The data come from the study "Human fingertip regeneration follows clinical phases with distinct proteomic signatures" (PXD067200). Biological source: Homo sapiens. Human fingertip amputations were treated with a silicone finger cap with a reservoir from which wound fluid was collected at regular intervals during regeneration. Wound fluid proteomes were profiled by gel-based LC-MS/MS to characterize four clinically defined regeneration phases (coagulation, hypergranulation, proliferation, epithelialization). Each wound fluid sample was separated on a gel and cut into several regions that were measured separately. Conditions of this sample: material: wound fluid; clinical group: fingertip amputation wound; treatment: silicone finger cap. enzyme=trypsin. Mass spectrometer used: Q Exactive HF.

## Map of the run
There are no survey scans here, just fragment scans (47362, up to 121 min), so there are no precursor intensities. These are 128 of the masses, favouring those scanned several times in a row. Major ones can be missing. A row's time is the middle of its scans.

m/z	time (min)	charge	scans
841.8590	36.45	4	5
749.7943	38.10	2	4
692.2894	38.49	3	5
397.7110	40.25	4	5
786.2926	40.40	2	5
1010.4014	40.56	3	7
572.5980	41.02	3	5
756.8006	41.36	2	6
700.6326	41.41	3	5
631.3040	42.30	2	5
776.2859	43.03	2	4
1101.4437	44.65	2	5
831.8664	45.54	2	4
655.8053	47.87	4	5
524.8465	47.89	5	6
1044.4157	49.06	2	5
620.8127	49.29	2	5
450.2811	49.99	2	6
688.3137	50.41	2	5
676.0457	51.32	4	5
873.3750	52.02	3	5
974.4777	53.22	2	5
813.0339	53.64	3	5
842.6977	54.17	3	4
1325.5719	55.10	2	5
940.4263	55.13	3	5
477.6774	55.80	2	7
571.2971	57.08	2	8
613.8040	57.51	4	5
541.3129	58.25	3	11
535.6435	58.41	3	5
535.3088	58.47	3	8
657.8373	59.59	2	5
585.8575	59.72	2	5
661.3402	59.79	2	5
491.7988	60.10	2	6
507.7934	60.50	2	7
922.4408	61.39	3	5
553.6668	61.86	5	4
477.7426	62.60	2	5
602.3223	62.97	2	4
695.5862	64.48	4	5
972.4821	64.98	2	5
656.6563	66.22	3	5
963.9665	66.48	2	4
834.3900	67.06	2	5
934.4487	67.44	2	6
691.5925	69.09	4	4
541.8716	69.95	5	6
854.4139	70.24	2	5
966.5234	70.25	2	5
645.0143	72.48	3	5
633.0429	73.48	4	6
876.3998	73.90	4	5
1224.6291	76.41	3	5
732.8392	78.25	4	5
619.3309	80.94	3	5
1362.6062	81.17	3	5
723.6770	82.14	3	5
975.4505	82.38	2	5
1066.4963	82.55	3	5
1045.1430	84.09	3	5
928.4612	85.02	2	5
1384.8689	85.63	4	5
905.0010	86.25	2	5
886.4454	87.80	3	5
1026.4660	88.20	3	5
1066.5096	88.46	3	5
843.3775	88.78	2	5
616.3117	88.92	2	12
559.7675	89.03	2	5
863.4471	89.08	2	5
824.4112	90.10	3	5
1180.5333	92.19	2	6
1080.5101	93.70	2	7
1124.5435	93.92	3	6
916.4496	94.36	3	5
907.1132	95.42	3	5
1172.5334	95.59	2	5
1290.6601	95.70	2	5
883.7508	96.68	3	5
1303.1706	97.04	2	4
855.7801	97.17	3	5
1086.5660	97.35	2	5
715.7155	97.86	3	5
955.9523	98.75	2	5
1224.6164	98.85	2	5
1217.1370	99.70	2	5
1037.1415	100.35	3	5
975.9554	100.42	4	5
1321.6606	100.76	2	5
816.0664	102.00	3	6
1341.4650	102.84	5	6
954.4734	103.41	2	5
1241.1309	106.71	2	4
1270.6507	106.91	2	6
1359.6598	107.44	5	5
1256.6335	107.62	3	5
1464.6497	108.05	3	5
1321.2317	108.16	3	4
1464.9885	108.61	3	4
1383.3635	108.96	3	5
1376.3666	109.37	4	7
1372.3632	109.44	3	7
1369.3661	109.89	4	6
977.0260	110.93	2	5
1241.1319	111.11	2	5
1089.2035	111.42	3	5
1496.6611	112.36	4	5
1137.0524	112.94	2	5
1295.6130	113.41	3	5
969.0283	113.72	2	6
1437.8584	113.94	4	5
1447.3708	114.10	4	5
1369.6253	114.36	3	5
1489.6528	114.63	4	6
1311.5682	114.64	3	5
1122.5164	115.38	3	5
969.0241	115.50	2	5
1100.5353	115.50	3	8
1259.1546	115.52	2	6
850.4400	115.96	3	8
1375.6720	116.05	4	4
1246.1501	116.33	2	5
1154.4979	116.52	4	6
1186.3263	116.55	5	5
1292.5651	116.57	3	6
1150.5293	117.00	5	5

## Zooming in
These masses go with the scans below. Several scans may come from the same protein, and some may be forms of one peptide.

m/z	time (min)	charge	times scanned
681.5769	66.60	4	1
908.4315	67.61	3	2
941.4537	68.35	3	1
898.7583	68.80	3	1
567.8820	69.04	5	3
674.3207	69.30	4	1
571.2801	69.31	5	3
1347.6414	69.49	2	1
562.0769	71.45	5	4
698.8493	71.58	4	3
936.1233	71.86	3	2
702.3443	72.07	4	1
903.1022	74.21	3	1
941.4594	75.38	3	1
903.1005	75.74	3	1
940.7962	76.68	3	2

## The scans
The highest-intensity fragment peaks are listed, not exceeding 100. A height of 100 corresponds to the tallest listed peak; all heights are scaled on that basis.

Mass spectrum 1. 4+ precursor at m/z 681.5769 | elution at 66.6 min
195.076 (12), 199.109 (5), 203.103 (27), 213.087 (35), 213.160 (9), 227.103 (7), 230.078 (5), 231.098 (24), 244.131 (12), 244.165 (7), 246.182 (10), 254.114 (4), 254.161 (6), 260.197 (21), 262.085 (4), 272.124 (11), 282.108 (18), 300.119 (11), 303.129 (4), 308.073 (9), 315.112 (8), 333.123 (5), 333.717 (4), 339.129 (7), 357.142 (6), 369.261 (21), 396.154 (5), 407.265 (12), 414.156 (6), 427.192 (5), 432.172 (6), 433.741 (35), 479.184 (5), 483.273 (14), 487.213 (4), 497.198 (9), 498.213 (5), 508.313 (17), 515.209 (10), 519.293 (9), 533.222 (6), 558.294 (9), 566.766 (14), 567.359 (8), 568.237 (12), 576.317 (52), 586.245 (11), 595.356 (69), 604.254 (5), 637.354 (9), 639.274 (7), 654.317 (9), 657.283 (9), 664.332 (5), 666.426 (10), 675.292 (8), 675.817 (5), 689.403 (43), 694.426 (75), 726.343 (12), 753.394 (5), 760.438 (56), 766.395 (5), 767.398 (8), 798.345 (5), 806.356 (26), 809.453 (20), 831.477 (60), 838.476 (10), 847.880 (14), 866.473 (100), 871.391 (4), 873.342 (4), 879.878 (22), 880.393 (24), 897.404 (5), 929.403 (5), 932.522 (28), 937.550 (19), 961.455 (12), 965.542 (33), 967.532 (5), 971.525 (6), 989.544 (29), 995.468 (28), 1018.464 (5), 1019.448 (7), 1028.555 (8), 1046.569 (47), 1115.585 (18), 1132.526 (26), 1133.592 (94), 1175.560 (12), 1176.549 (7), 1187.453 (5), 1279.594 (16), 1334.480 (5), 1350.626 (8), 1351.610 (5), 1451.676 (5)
Top candidate: LVRPEVD(cam)VM(ox)C(cam)TAFHDNEETFLK (prob. 0.90)
Peak labels: y(2) 260.197, y(3) 407.265, y(4) 508.313, y(5) 637.354, y(6) 766.395, y(8) 995.468, y(9) 1132.526, y(9)(2+) 566.766, y(10) 1279.594, y(11) 1350.626, y(11)(2+) 675.817, y(12) 1451.676, y(12)(2+) 726.343, y(13)(2+) 806.356, y(14)(2+) 879.878, y(15)(2+) 929.403, b(2) 213.160, b(3) 369.261, b(5) 595.356, b(6) 694.426, b(7) 866.473, b(7)(2+) 433.741, b(8) 965.542, b(8)(2+) 483.273, y(14)-64(2+) 847.880, a(5) 567.359, a(6) 666.426, a(7) 838.476, a(8) 937.550, int(C(cam)TA-18) 315.112, int(C(cam)TA) 333.123

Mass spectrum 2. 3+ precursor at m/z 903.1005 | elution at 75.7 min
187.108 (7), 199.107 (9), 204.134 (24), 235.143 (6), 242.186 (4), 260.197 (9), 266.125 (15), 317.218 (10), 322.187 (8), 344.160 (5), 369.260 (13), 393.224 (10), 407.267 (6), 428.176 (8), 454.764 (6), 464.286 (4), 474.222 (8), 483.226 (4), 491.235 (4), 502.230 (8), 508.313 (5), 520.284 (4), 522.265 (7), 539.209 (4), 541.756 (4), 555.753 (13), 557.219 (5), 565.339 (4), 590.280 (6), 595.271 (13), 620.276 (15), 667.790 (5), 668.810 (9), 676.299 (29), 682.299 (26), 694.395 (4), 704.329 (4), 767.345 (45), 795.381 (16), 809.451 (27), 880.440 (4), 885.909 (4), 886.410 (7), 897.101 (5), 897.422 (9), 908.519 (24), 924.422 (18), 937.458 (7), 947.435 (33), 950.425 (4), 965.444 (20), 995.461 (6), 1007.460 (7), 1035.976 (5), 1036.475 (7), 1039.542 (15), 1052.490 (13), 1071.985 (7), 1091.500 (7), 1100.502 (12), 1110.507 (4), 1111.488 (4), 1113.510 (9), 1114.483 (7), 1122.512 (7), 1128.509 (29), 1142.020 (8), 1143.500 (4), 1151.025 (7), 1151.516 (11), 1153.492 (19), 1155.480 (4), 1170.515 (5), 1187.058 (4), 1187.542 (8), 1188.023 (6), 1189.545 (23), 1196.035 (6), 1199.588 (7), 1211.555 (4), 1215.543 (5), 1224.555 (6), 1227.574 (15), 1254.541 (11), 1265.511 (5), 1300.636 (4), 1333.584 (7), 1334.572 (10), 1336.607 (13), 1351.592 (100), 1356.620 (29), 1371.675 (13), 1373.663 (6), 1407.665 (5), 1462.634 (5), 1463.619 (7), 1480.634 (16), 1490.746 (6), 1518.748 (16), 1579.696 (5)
Top candidate: LVRPEVDVMC(cam)TAFHDNEETFLK(cam) (prob. 0.70)
Peak labels: y(1) 204.134, y(2) 317.218, y(3) 464.286, y(4) 565.339, y(7) 937.458, y(8) 1052.490, y(9) 1189.545, y(9)(2+) 595.271, y(10) 1336.607, y(10)(2+) 668.810, y(11) 1407.665, y(11)(2+) 704.329, b(3) 369.260, b(7) 809.451, b(8) 908.519, b(8)(2+) 454.764, b(9)(2+) 520.284, b(10) 1199.588, b(11) 1300.636, b(12) 1371.675, b(13) 1518.748, b(15)(2+) 885.909, b(17)(2+) 1007.460, b(18)(2+) 1071.985, b(19)(2+) 1122.512, b(20)(2+) 1196.035, y(1)-17 187.108, b(19)-18(2+) 1113.510, a(13) 1490.746, precursor-18(3+) 897.101, precursor-17(3+) 897.422, b(15)(2+) M+1 886.410

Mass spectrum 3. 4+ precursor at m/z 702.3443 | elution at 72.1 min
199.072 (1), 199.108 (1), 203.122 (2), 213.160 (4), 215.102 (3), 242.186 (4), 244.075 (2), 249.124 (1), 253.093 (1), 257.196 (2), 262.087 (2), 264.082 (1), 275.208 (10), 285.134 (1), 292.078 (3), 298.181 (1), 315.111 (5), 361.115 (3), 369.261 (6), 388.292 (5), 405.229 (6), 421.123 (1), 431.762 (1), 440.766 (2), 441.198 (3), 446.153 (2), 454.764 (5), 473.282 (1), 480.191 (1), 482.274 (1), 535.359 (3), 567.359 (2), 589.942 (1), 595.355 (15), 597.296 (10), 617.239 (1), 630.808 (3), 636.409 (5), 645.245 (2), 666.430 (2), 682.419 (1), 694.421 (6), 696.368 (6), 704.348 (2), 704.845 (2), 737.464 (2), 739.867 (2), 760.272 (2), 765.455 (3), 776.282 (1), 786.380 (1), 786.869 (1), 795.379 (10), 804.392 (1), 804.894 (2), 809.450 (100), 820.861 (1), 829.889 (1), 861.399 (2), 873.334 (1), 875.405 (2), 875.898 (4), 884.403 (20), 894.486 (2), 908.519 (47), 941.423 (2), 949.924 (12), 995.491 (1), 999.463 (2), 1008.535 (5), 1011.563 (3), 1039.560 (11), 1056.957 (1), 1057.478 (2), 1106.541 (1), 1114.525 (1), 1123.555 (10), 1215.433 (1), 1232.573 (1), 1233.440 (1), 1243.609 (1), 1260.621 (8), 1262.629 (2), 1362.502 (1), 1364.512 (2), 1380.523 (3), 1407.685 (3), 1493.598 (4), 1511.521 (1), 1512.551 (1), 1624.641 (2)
Relative to scan 1, the neutral mass is about 83.07 Da heavier. Recurring here: that scan's b(2), b(3), b(5) and b(6).
Top candidate: LVRPEVDVMC(cam)T(fo)AFHDNEETFLKK (prob. 0.90)
Peak labels: y(2) 275.208, y(3) 388.292, y(4) 535.359, y(5) 636.409, y(6) 765.455, y(7) 894.486, y(8) 1008.535, y(9) 1123.555, y(10) 1260.621, y(10)(2+) 630.808, y(11) 1407.685, y(11)(2+) 704.348, y(12)(2+) 739.867, y(13)(2+) 804.392, y(14)(2+) 884.403, y(14)(3+) 589.942, y(15)(2+) 949.924, y(16)(2+) 999.463, b(2) 213.160, b(3) 369.261, b(5) 595.355, b(5)(2+) 298.181, b(6) 694.421, b(7) 809.450, b(7)(2+) 405.229, b(8) 908.519, b(8)(2+) 454.764, b(9) 1039.560, y(2)-18 257.196, y(9)-17 1106.541, y(13)-18(2+) 795.379, y(14)-18(2+) 875.405, y(14)-17(2+) 875.898, a(5) 567.359, a(6) 666.430, a(9) 1011.563, int(VD) 215.102, int(LK) 242.186, int(TF) 249.124, int(HD) 253.093, int(MC(cam)-28) 264.082, int(FH) 285.134, int(MC(cam)) 292.078, int(C(cam)T(fo)A) 361.115, int(MC(cam)T(fo)) 421.123, int(PEVD) 441.198, int(VRPE) 482.274, y(11)(2+) M+1 704.845, y(13)(2+) M+1 804.894

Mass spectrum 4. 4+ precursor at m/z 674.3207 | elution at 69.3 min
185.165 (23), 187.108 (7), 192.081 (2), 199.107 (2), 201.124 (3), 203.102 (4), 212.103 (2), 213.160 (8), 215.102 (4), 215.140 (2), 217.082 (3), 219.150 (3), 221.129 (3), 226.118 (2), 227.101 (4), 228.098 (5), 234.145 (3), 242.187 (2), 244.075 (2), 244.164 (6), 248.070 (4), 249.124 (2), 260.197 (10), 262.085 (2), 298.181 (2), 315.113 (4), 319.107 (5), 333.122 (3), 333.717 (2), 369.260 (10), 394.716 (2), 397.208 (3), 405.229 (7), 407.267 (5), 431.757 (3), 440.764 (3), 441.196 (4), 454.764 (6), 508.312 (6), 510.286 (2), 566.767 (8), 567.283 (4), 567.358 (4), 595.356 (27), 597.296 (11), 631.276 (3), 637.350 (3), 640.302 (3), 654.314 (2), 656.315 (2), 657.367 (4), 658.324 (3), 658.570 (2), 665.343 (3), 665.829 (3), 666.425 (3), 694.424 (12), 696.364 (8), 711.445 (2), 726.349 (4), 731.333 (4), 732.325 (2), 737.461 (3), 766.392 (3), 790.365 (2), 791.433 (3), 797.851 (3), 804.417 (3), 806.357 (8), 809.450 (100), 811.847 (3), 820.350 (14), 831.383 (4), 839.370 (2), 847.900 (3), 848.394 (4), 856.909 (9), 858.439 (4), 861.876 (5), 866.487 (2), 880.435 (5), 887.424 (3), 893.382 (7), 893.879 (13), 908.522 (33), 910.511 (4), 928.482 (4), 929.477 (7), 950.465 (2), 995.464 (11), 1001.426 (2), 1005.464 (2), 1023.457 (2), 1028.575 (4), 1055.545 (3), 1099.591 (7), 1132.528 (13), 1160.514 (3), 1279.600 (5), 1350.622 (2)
Relative to scan 1, this peptide measures about 29.02 Da lighter. Recurring here: scan 1's y(4), y(5), y(6), y(8), y(9), y(9)(2+), y(10) and y(11).
Top candidate: LVRPEVDVM(ox)C(cam)T(fo)AFHDNEETFLK (prob. 0.90)
Peak labels: y(2) 260.197, y(3) 407.267, y(4) 508.312, y(5) 637.350, y(6) 766.392, y(7) 880.435, y(8) 995.464, y(9) 1132.528, y(9)(2+) 566.767, y(10) 1279.600, y(10)(2+) 640.302, y(11) 1350.622, y(13)(2+) 820.350, y(14)(2+) 893.879, b(2) 213.160, b(3) 369.260, b(5) 595.356, b(5)(2+) 298.181, b(6) 694.424, b(7) 809.450, b(7)(2+) 405.229, b(8) 908.522, b(8)(2+) 454.764, b(9) 1055.545, y(2)-18 242.187, y(12)-18(2+) 731.333, y(13)-17(2+) 811.847, y(14)-64(2+) 861.876, b(7)-18 791.433, a(2) 185.165, a(5) 567.358, a(6) 666.425, int(VD-28) 187.108, int(PE-28) 199.107, int(VD) 215.102, int(TF-28) 221.129, int(PE) 227.101, int(TF) 249.124, int(PEVD) 441.196

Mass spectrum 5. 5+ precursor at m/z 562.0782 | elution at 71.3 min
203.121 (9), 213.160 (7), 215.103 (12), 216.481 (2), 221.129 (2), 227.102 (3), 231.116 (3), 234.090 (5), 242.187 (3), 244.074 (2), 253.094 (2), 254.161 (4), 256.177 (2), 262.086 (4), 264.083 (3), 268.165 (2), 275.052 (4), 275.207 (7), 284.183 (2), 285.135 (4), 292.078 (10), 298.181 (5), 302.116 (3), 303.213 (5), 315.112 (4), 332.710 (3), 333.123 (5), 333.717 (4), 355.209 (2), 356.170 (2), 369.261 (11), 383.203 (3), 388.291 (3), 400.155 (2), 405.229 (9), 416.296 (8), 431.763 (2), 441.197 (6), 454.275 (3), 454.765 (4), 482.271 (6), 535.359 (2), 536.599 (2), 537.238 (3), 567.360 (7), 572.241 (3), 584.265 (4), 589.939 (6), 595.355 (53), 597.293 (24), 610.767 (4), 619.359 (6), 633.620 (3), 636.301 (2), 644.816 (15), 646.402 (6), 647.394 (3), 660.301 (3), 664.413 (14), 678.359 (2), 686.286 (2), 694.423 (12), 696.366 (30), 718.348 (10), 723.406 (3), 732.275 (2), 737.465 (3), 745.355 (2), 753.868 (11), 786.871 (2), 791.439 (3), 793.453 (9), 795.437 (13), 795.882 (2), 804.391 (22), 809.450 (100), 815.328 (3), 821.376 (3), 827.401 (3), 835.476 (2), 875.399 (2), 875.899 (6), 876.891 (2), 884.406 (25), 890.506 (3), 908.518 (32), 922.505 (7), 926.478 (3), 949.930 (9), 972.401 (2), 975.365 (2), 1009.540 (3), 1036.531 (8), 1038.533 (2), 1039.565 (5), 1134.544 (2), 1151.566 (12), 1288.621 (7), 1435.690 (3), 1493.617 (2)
Same neutral mass as scan 3, at another charge. A modification may sit on another residue here, which would move the fragments between the two sites. Shared peaks include scan 3's b(9), y(2), y(3), y(4), y(13)(2+), y(14)(2+), y(14)(3+) and y(15)(2+).
Top candidate: LVRPEVDVMC(cam)TAFHDNEET(fo)FLKK (prob. 0.90)
Peak labels: y(2) 275.207, y(3) 388.291, y(4) 535.359, y(5) 664.413, y(5)(2+) 332.710, y(6) 793.453, y(7) 922.505, y(8) 1036.531, y(9) 1151.566, y(10) 1288.621, y(10)(2+) 644.816, y(11) 1435.690, y(11)(2+) 718.348, y(12)(2+) 753.868, y(13)(2+) 804.391, y(13)(3+) 536.599, y(14)(2+) 884.406, y(14)(3+) 589.939, y(15)(2+) 949.930, y(15)(3+) 633.620, b(2) 213.160, b(3) 369.261, b(5) 595.355, b(5)(2+) 298.181, b(6) 694.423, b(7) 809.450, b(7)(2+) 405.229, b(8) 908.518, b(8)(2+) 454.765, b(9) 1039.565, y(5)-18 646.402, y(9)-17 1134.544, y(10)-17(2+) 636.301, y(12)-17(2+) 745.355, y(13)-17(2+) 795.882, y(14)-18(2+) 875.399, y(14)-17(2+) 875.899, b(7)-18 791.439, b(8)-18 890.506, a(5) 567.360, int(VM-28) 203.121, int(VD) 215.103, int(PE) 227.102, int(VM) 231.116, int(C(cam)T-28) 234.090, int(LK) 242.187, int(C(cam)T-18) 244.074, int(HD) 253.094, int(RP) 254.161, int(VR) 256.177, int(C(cam)T) 262.086, int(MC(cam)-28) 264.083, int(FH) 285.135, int(MC(cam)) 292.078, int(C(cam)TA-18) 315.112, int(C(cam)TA) 333.123, int(AFH) 356.170, int(RPE) 383.203, int(PEVD) 441.197, int(VRPE) 482.271

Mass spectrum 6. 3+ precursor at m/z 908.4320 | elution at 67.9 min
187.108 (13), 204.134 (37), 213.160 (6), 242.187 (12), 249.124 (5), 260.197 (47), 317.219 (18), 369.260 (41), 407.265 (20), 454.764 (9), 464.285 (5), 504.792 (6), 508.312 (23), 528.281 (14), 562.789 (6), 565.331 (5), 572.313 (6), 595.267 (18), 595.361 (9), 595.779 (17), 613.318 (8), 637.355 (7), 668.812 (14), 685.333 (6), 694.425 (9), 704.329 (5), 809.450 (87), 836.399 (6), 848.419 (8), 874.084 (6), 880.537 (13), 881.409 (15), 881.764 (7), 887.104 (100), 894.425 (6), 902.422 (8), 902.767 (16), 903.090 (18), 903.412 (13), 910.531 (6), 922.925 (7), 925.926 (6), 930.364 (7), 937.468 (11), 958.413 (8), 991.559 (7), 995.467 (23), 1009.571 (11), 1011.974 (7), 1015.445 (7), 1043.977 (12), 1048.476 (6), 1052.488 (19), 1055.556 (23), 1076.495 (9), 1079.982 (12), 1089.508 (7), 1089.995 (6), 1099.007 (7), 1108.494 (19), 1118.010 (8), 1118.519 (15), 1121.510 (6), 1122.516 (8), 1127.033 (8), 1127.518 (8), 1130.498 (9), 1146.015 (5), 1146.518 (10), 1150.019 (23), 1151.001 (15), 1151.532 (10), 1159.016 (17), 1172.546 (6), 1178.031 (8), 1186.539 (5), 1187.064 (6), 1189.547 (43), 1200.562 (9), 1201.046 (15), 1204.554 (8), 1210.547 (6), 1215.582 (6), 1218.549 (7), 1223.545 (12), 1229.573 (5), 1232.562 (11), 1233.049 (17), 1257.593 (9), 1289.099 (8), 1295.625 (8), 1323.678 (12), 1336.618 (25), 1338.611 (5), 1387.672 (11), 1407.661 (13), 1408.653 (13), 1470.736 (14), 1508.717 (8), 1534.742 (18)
Same neutral mass as scan 1, in a different charge state. A modification may sit on another residue here, which would move the fragments between the two sites. The peaks in common include that scan's b(2), b(3), b(5), b(6), y(2), y(3), y(4) and y(5).
Top candidate: LVRPEVDVM(ox)C(cam)TAFHDNE(cam)ETFLK (prob. 0.60); LVRPEVDVM(ox)C(cam)TAFHD(cam)NEETFLK (prob. 0.10)
Peak labels (top candidate): y(2) 260.197, y(3) 407.265, y(3)(2+) 204.134, y(4) 508.312, y(5) 637.355, y(7) 937.468, y(8) 1052.488, y(9) 1189.547, y(10) 1336.618, y(10)(2+) 668.812, y(11) 1407.661, y(11)(2+) 704.329, y(12) 1508.717, y(16)(2+) 1015.445, y(19)(2+) 1178.031, b(2) 213.160, b(3) 369.260, b(5) 595.361, b(6) 694.425, b(7) 809.450, b(8)(2+) 454.764, b(9) 1055.556, b(9)(2+) 528.281, b(10) 1215.582, b(12) 1387.672, b(13) 1534.742, b(14)(2+) 836.399, b(17)(2+) 1043.977, b(18)(2+) 1108.494, b(19)(2+) 1159.016, b(20)(2+) 1232.562, b(21)(2+) 1289.099, y(2)-18 242.187, y(19)-64(2+) 1146.015, b(9)-64 991.559, b(12)-64 1323.678, b(12)-18(2+) 685.333, b(13)-64 1470.736, b(19)-18(2+) 1150.019, b(20)-18(2+) 1223.545, precursor-64(3+) 887.104, precursor-18(3+) 902.422, precursor-17(3+) 902.767, int(TF) 249.124, y(19)-64(2+) M+1 1146.518, y(11) M+1 1408.653

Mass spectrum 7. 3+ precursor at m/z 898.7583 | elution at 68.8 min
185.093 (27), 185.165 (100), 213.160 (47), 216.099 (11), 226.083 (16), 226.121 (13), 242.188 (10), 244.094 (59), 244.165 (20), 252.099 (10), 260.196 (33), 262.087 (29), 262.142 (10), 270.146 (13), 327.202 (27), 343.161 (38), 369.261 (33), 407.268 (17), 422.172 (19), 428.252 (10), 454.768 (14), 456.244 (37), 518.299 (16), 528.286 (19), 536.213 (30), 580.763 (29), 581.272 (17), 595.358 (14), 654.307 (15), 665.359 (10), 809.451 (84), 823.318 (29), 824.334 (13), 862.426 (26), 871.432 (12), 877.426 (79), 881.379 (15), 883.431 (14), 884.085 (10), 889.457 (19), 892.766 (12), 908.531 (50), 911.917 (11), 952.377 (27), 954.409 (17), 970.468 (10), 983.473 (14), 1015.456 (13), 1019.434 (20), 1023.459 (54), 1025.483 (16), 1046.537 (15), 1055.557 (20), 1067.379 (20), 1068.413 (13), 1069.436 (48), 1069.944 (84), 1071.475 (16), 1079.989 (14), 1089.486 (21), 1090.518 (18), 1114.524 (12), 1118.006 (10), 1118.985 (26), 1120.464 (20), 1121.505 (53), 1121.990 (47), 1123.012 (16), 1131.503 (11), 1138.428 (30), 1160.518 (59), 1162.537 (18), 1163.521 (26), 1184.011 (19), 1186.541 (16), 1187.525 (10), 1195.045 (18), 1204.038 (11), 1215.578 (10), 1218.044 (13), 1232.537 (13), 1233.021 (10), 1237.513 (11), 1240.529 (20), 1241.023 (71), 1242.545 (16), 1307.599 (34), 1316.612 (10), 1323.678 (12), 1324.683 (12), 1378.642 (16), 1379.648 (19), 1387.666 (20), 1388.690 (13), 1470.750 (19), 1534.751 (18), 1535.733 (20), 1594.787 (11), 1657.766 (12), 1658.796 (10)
Same neutral mass as scan 4, at another charge. A modification may sit on another residue here, which would move the fragments between the two sites. Shared peaks include scan 4's b(3), b(5), b(7), b(8), b(8)(2+), b(9), y(2) and y(3).
Top candidate: LVRPEVDVM(ox)C(cam)TAFHDNEET(fo)FLK (prob. 0.90)
Peak labels: y(2) 260.196, y(3) 407.268, y(5) 665.359, y(8) 1023.459, y(9) 1160.518, y(9)(2+) 580.763, y(10) 1307.599, y(10)(2+) 654.307, y(11) 1378.642, y(19)(2+) 1163.521, b(2) 213.160, b(3) 369.261, b(5) 595.358, b(7) 809.451, b(8) 908.531, b(8)(2+) 454.768, b(9) 1055.557, b(9)(2+) 528.286, b(10) 1215.578, b(11) 1316.612, b(12) 1387.666, b(13) 1534.751, b(17)(2+) 1015.456, b(18)(2+) 1079.989, b(20)(2+) 1218.044, y(2)-18 242.188, y(4)-18 518.299, y(19)-64(2+) 1131.503, y(20)-18(2+) 1232.537, y(20)-17(2+) 1233.021, b(12)-64 1323.678, b(13)-64 1470.750, b(18)-17(2+) 1071.475, a(2) 185.165, precursor-64(3+) 877.426, precursor-18(3+) 892.766, b(12)-64 M+1 1324.683, y(11) M+1 1379.648

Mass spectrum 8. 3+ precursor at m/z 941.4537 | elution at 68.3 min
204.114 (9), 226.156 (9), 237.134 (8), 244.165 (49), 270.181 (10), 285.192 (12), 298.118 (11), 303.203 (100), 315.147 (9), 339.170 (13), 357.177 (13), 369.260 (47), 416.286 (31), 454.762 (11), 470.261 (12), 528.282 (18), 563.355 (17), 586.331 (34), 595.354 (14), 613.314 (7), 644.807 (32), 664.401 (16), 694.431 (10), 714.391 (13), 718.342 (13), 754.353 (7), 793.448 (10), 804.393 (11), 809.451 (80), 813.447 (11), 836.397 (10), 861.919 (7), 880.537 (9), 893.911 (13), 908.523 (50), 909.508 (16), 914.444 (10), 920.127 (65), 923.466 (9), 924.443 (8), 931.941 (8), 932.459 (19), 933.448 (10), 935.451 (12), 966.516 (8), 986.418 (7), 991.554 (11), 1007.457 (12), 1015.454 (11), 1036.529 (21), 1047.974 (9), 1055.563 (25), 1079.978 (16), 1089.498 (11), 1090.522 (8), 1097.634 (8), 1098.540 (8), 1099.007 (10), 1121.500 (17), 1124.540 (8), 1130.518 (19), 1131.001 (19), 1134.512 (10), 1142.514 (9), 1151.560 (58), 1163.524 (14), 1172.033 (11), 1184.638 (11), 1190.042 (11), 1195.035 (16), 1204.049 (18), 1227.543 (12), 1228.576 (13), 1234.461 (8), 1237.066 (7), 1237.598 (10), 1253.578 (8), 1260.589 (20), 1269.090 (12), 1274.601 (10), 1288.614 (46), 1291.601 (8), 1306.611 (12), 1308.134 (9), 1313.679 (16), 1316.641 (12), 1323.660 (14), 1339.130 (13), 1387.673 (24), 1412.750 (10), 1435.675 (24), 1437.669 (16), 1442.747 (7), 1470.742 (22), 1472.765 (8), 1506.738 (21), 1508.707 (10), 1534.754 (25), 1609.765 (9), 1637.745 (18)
Compared with scan 5, this peptide measures about 15.98 Da heavier. Shared peaks include scan 5's y(6), y(8), y(9), y(10), y(10)(2+), y(11), y(11)(2+) and y(13)(2+). Moved by the same mass: that scan's b(9) to 1055.563.
Top candidate: LVRPEVDVM(ox)C(cam)TAFHDNEETFLK(fo)K (prob. 0.75); LVRPEVDVM(ox)C(cam)TAFHDNEETFLKK(fo) (prob. 0.15)
Peak labels (top candidate): y(2) 303.203, y(3) 416.286, y(4) 563.355, y(5) 664.401, y(6) 793.448, y(8) 1036.529, y(9) 1151.560, y(10) 1288.614, y(10)(2+) 644.807, y(11) 1435.675, y(11)(2+) 718.342, y(12) 1506.738, y(13)(2+) 804.393, y(16)(2+) 1007.457, y(20)(2+) 1227.543, b(3) 369.260, b(5) 595.354, b(6) 694.431, b(7) 809.451, b(8) 908.523, b(8)(2+) 454.762, b(9) 1055.563, b(9)(2+) 528.282, b(11) 1316.641, b(12) 1387.673, b(13) 1534.754, b(14)(2+) 836.397, b(15)(2+) 893.911, b(17)(2+) 1015.454, b(18)(2+) 1079.978, b(19)(2+) 1130.518, b(20)(2+) 1204.049, b(21)(2+) 1260.589, y(2)-18 285.192, y(9)-17 1134.512, b(9)-64 991.554, b(13)-64 1470.742, b(19)-18(2+) 1121.500, b(20)-18(2+) 1195.035, precursor-64(3+) 920.127, precursor-18(3+) 935.451, int(LK(fo)) 270.181

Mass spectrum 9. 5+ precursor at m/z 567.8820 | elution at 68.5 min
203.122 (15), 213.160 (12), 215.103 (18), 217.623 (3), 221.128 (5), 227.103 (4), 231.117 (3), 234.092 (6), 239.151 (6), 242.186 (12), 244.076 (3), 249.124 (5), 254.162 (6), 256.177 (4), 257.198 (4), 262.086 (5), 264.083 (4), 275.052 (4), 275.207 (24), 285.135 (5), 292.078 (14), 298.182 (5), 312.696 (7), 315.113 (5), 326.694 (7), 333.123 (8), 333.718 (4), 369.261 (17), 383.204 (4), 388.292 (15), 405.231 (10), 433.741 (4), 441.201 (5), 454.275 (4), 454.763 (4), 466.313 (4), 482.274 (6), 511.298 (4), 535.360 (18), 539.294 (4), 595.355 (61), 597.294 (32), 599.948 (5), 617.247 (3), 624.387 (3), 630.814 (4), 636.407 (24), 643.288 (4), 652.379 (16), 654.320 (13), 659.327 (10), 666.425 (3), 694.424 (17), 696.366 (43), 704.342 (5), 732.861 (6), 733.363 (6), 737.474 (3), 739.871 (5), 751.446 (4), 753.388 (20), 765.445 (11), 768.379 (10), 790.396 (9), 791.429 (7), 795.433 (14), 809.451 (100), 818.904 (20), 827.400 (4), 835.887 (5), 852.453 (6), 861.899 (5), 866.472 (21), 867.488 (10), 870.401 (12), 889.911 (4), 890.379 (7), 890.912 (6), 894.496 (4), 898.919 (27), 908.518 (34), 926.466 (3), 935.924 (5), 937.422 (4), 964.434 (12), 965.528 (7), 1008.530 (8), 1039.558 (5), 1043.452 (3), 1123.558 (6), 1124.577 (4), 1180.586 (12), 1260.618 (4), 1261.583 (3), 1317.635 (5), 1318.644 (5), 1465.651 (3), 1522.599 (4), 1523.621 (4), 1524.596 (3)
Top candidate: no reliable match

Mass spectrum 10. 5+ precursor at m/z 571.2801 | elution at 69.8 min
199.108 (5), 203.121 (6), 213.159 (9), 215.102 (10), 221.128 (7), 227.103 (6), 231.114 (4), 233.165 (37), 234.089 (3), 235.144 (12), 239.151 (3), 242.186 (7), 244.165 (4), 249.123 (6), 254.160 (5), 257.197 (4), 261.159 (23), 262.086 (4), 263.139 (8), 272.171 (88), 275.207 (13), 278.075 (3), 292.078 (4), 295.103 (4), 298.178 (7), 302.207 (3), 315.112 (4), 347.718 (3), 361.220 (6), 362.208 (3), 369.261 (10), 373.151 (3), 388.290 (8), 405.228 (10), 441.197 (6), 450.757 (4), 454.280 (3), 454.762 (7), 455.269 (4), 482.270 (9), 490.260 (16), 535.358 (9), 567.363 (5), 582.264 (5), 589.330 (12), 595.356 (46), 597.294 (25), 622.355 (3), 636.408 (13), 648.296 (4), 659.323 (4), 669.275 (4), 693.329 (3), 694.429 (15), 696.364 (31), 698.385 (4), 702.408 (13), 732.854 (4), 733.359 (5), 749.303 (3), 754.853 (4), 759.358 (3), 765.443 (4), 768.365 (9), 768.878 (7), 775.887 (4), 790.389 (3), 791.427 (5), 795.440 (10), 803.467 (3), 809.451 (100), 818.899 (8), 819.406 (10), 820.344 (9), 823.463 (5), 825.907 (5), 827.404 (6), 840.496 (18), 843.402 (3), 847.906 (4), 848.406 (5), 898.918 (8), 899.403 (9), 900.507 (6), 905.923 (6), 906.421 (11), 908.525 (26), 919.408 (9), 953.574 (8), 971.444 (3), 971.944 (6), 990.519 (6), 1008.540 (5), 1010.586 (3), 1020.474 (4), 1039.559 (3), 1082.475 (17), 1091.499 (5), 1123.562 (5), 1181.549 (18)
Top candidate: unknown

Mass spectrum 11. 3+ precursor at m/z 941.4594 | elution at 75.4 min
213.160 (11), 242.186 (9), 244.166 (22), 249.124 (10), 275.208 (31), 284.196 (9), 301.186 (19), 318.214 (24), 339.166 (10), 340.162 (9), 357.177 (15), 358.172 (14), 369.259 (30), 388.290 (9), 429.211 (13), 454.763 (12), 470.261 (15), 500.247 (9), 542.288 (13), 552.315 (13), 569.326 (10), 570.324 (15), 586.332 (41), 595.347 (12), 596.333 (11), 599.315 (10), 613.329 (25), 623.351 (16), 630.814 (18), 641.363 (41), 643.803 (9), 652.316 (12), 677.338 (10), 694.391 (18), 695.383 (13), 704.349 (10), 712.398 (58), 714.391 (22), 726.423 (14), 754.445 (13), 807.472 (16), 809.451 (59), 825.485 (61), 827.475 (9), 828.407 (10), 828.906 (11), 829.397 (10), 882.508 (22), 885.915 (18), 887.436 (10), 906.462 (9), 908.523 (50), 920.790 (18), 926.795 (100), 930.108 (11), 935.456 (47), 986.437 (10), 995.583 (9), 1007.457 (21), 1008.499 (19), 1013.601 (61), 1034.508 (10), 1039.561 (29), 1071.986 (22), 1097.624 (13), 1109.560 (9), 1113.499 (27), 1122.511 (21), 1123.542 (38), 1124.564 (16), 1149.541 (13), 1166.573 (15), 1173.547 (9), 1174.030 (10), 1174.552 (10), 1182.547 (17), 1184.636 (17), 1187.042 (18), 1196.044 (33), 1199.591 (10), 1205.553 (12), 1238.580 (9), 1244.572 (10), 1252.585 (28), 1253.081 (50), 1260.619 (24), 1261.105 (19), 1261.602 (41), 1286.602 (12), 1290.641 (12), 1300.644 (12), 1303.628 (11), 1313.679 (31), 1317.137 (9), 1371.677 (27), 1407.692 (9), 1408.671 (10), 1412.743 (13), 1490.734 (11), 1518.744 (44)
Top candidate: unknown

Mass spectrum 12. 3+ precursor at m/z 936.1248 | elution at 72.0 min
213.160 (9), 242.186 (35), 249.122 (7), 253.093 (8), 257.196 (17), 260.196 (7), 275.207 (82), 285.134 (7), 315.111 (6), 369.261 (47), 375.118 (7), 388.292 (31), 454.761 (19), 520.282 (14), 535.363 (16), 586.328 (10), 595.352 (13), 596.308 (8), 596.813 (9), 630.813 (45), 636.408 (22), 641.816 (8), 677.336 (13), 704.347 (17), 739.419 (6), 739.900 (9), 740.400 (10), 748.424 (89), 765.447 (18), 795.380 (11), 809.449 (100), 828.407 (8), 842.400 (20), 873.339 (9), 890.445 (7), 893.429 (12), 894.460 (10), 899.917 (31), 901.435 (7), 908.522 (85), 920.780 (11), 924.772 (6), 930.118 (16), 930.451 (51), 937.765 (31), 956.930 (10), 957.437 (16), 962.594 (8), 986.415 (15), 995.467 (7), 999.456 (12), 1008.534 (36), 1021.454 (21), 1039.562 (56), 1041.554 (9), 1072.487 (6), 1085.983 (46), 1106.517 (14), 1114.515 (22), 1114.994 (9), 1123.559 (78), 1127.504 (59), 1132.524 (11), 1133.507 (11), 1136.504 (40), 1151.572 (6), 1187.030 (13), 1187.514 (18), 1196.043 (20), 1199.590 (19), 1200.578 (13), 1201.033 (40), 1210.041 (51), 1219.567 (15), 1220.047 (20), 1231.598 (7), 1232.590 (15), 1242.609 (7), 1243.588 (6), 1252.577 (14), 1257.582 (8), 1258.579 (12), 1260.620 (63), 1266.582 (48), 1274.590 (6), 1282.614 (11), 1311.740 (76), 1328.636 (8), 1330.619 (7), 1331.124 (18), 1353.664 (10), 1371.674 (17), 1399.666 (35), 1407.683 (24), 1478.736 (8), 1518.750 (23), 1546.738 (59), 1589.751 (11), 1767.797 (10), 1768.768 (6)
Same neutral mass as scan 5, in a different charge state. A modification may sit on another residue here, which would move the fragments between the two sites. Recurring here: that scan's b(5), b(7), b(8), b(8)(2+), b(9), y(2), y(3) and y(4).
Top candidate: LVRPEVDVMC(cam)T(fo)AFHDNEETFLKK (prob. 0.90)
Peak labels: y(2) 275.207, y(3) 388.292, y(4) 535.363, y(5) 636.408, y(6) 765.447, y(8) 1008.534, y(9) 1123.559, y(10) 1260.620, y(10)(2+) 630.813, y(11) 1407.683, y(11)(2+) 704.347, y(12) 1478.736, y(14) 1767.797, y(16)(2+) 999.456, y(18)(2+) 1106.517, y(20)(2+) 1219.567, b(2) 213.160, b(3) 369.261, b(5) 595.352, b(7) 809.449, b(8) 908.522, b(8)(2+) 454.761, b(9) 1039.562, b(9)(2+) 520.282, b(10) 1199.590, b(11) 1328.636, b(12) 1399.666, b(13) 1546.738, b(14)(2+) 842.400, b(15)(2+) 899.917, b(16)(2+) 956.930, b(17)(2+) 1021.454, b(18)(2+) 1085.983, b(19)(2+) 1136.504, b(20)(2+) 1210.041, b(21)(2+) 1266.582, b(22)(2+) 1330.619, y(2)-18 257.196, y(6)-17 748.424, y(10)-18 1242.609, y(10)-17 1243.588, y(13)-18 1589.751, y(13)-18(2+) 795.380, b(19)-18(2+) 1127.504, b(20)-18(2+) 1201.033, b(21)-18(2+) 1257.582, a(12) 1371.674, a(13) 1518.750, precursor-18(3+) 930.118, precursor-17(3+) 930.451, int(LK) 242.186, int(TF) 249.122, int(HD) 253.093, int(FH) 285.134, b(16)(2+) M+1 957.437, b(22)(2+) M+1 1331.124

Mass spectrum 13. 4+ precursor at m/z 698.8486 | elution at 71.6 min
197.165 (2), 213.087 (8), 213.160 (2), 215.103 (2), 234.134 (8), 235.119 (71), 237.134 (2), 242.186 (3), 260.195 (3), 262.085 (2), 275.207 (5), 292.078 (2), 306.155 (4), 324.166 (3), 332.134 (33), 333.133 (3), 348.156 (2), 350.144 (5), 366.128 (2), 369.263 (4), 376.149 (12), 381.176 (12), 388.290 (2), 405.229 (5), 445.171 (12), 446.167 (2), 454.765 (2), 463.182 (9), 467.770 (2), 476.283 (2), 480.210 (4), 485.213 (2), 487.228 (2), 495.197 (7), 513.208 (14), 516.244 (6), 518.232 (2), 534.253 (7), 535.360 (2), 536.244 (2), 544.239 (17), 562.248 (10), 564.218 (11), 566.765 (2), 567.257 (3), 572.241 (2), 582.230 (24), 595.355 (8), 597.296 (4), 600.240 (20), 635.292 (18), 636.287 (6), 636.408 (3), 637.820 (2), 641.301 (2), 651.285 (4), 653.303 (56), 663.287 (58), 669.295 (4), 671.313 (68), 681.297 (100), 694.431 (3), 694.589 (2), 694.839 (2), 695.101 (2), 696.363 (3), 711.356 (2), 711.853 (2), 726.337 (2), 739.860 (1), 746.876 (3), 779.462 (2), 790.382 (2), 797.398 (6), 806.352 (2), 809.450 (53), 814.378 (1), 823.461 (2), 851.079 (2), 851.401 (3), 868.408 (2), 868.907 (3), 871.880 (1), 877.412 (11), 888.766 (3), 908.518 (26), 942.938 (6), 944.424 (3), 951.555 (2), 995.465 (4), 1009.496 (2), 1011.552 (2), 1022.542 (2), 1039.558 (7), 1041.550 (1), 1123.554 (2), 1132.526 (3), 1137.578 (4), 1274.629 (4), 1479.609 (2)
Top candidate: LVRPEVDVMC(cam)TAFHD(me)NEETFLKK (prob. 0.50); LVRPEVDVMC(cam)TAFHDNEE(me)TFLKK (prob. 0.30)
Peak labels (top candidate): y(2) 275.207, y(3) 388.290, y(4) 535.360, y(5) 636.408, y(9) 1137.578, y(10) 1274.629, y(10)(2+) 637.820, y(11)(2+) 711.356, y(12)(2+) 746.876, y(13)(2+) 797.398, y(14)(2+) 877.412, y(15)(2+) 942.938, b(2) 213.160, b(3) 369.263, b(5) 595.355, b(6) 694.431, b(7) 809.450, b(7)(2+) 405.229, b(8) 908.518, b(8)(2+) 454.765, b(9) 1039.558, y(14)-18(2+) 868.408, y(14)-17(2+) 868.907, b(9)-17 1022.542, precursor-17(4+) 694.589, precursor-17(4+) M+1 694.839, y(11)(2+) M+1 711.853

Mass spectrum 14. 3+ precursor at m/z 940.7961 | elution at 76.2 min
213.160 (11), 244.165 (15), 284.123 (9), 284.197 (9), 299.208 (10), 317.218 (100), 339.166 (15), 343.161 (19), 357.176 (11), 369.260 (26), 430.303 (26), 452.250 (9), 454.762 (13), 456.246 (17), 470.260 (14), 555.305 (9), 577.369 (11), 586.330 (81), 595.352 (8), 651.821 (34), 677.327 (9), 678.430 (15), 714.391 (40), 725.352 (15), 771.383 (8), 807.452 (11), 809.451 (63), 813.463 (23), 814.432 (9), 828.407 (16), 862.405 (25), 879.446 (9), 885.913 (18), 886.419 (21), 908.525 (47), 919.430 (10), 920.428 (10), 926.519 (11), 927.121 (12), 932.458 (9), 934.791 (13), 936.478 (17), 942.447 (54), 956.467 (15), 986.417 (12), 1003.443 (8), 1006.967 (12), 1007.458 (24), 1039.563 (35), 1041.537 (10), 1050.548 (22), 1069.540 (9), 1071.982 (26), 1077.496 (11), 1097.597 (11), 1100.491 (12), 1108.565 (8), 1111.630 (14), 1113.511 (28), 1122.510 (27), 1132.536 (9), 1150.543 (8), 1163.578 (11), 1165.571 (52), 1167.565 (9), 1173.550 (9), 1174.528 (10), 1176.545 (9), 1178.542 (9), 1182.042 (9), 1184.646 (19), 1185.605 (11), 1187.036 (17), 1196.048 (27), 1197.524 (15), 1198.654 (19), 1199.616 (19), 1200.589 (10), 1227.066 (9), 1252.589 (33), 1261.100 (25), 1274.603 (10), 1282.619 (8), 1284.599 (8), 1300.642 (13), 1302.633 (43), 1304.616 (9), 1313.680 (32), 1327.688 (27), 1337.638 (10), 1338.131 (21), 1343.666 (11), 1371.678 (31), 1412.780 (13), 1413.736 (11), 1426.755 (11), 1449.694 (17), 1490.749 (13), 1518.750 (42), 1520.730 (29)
Against scan 5, the neutral mass is about 14.01 Da heavier. Recurring here: scan 5's b(2), b(3), b(5), b(7), b(8), b(8)(2+) and b(9). Moved by the same mass: that scan's y(5) to 678.430, y(6) to 807.452, y(8) to 1050.548, y(9) to 1165.571, y(10) to 1302.633.
Top candidate: LVRPEVDVMC(cam)TAFHDNEETFLK(ac)K (prob. 0.90)
Peak labels: y(2) 317.218, y(3) 430.303, y(4) 577.369, y(5) 678.430, y(6) 807.452, y(8) 1050.548, y(9) 1165.571, y(10) 1302.633, y(10)(2+) 651.821, y(11) 1449.694, y(11)(2+) 725.352, y(12) 1520.730, y(18)(2+) 1113.511, y(21)(2+) 1304.616, b(2) 213.160, b(3) 369.260, b(5) 595.352, b(7) 809.451, b(8) 908.525, b(8)(2+) 454.762, b(9) 1039.563, b(11) 1300.642, b(12) 1371.678, b(13) 1518.750, b(14)(2+) 828.407, b(15)(2+) 885.913, b(17)(2+) 1007.458, b(18)(2+) 1071.982, b(19)(2+) 1122.510, b(20)(2+) 1196.048, b(21)(2+) 1252.589, b(22)(2+) 1337.638, y(2)-18 299.208, b(11)-18 1282.619, b(12)-18(2+) 677.327, b(20)-18(2+) 1187.036, a(13) 1490.749, precursor-18(3+) 934.791, int(LK(ac)) 284.197, b(15)(2+) M+1 886.419, b(22)(2+) M+1 1338.131

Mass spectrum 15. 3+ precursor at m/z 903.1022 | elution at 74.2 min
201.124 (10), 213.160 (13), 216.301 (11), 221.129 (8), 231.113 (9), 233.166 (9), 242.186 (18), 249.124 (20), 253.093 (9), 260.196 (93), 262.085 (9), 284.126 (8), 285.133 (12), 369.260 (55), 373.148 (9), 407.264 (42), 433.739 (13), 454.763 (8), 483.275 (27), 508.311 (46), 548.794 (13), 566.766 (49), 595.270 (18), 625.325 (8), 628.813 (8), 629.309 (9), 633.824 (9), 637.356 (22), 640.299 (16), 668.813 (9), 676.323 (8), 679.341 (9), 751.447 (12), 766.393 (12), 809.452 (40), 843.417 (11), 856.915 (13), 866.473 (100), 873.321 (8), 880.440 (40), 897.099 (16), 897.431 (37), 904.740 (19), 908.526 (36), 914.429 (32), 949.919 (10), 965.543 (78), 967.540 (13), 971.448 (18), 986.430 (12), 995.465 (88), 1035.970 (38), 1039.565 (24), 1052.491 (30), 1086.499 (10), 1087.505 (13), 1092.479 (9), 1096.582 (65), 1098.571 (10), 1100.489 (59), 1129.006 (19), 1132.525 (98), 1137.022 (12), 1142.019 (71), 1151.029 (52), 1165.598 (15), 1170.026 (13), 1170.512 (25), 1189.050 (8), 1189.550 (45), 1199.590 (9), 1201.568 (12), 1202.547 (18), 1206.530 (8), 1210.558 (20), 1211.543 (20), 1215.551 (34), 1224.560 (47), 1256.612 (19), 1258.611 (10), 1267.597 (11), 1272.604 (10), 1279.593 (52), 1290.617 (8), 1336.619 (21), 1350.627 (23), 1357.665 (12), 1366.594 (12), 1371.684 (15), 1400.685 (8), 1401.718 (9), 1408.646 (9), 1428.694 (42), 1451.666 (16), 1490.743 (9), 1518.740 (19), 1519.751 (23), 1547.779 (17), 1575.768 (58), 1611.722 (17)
Relative to scan 1, this peptide measures about 15.99 Da lighter. The peaks in common include scan 1's y(5), y(6), y(8), y(9), y(9)(2+), y(10), y(11) and y(12).
Top candidate: LVRPE(cam)VDVMC(cam)TAFHDNEETFLK (prob. 0.65); LVRPEVD(cam)VMC(cam)TAFHDNEETFLK (prob. 0.05)
Peak labels (top candidate): y(2) 260.196, y(3) 407.264, y(4) 508.311, y(5) 637.356, y(6) 766.393, y(7) 880.440, y(8) 995.465, y(9) 1132.525, y(9)(2+) 566.766, y(10) 1279.593, y(10)(2+) 640.299, y(11) 1350.627, y(12) 1451.666, y(13) 1611.722, y(19)(2+) 1170.026, b(2) 213.160, b(3) 369.260, b(6) 751.447, b(7) 866.473, b(7)(2+) 433.739, b(8) 965.543, b(8)(2+) 483.275, b(9) 1096.582, b(9)(2+) 548.794, b(10) 1256.612, b(10)(2+) 628.813, b(11) 1357.665, b(11)(2+) 679.341, b(12) 1428.694, b(13) 1575.768, b(14)(2+) 856.915, b(15)(2+) 914.429, b(16)(2+) 971.448, b(17)(2+) 1035.970, b(18)(2+) 1100.489, b(19)(2+) 1151.029, b(20)(2+) 1224.560, y(2)-18 242.186, b(19)-18(2+) 1142.019, b(20)-18(2+) 1215.551, a(13) 1547.779, precursor-18(3+) 897.099, precursor-17(3+) 897.431, int(TF-28) 221.129, int(TF-18) 231.113, int(TF) 249.124, int(HD) 253.093, int(C(cam)T) 262.085, int(PE(cam)) 284.126, int(FH) 285.133, b(10)(2+) M+1 629.309

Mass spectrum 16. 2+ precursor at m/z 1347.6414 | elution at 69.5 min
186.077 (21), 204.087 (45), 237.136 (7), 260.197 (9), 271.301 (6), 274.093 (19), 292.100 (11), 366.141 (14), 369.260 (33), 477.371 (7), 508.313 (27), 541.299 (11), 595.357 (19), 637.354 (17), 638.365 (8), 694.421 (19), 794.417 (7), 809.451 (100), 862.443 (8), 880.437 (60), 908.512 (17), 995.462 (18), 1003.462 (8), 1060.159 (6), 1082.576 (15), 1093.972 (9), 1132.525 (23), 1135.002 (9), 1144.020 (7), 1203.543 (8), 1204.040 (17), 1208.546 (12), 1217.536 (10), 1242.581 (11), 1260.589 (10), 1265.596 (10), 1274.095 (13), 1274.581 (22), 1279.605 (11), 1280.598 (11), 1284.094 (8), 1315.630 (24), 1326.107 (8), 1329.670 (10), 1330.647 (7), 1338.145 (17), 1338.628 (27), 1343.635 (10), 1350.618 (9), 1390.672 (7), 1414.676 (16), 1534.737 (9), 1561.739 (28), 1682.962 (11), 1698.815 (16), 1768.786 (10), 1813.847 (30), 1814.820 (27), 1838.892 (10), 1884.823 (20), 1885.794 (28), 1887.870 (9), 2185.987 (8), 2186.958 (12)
Same neutral mass as scan 4, in a different charge state and at about the same time. Shared peaks include scan 4's y(2), y(4), y(5), y(7), y(8), y(9), y(10) and y(11).
Top candidate: LVRPEVDVM(ox)C(cam)T(fo)AFHDNEETFLK (prob. 0.90)
Peak labels: y(2) 260.197, y(4) 508.313, y(5) 637.354, y(7) 880.437, y(8) 995.462, y(9) 1132.525, y(10) 1279.605, y(11) 1350.618, y(15) 1885.794, b(3) 369.260, b(5) 595.357, b(6) 694.421, b(7) 809.451, b(8) 908.512, b(15) 1814.820, b(18) 2186.958, b(18)(2+) 1093.972, b(21)(2+) 1274.581, y(7)-18 862.443, precursor-64(2+) 1315.630, precursor-18(2+) 1338.628, y(10) M+1 1280.598

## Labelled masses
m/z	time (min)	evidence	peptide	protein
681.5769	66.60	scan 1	LVRPEVD(cam)VM(ox)C(cam)TAFHDNEETFLK	ALB
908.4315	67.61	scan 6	LVRPEVDVM(ox)C(cam)TAFHDNE(cam)ETFLK (uncertain)	ALB, if the peptide is right
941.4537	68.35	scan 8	LVRPEVDVM(ox)C(cam)TAFHDNEETFLK(fo)K (site uncertain)	ALB
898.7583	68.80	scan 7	LVRPEVDVM(ox)C(cam)TAFHDNEET(fo)FLK	ALB
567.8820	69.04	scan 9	not assigned	-
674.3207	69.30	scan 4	LVRPEVDVM(ox)C(cam)T(fo)AFHDNEETFLK	ALB
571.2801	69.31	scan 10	not assigned	-
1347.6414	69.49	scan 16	LVRPEVDVM(ox)C(cam)T(fo)AFHDNEETFLK	ALB
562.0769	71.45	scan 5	LVRPEVDVMC(cam)TAFHDNEET(fo)FLKK	ALB
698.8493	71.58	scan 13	LVRPEVDVMC(cam)TAFHD(me)NEETFLKK (only a guess)	ALB, if the peptide is right
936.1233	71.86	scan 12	LVRPEVDVMC(cam)T(fo)AFHDNEETFLKK	ALB
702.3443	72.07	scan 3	LVRPEVDVMC(cam)T(fo)AFHDNEETFLKK	ALB
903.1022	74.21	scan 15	LVRPE(cam)VDVMC(cam)TAFHDNEETFLK (uncertain)	ALB, if the peptide is right
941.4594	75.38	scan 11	not assigned	-
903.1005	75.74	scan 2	LVRPEVDVMC(cam)TAFHDNEETFLK(cam) (uncertain)	ALB, if the peptide is right
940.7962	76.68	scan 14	LVRPEVDVMC(cam)TAFHDNEETFLK(ac)K	ALB

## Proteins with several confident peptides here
- Scans 1, 3, 4, 5, 7, 8, 12, 14 and 16: 2 peptides of Albumin (ALB, P02768). These scans cover residues 139-161 of its 609 residues. Scans 2, 6, 13 and 15 may belong here too.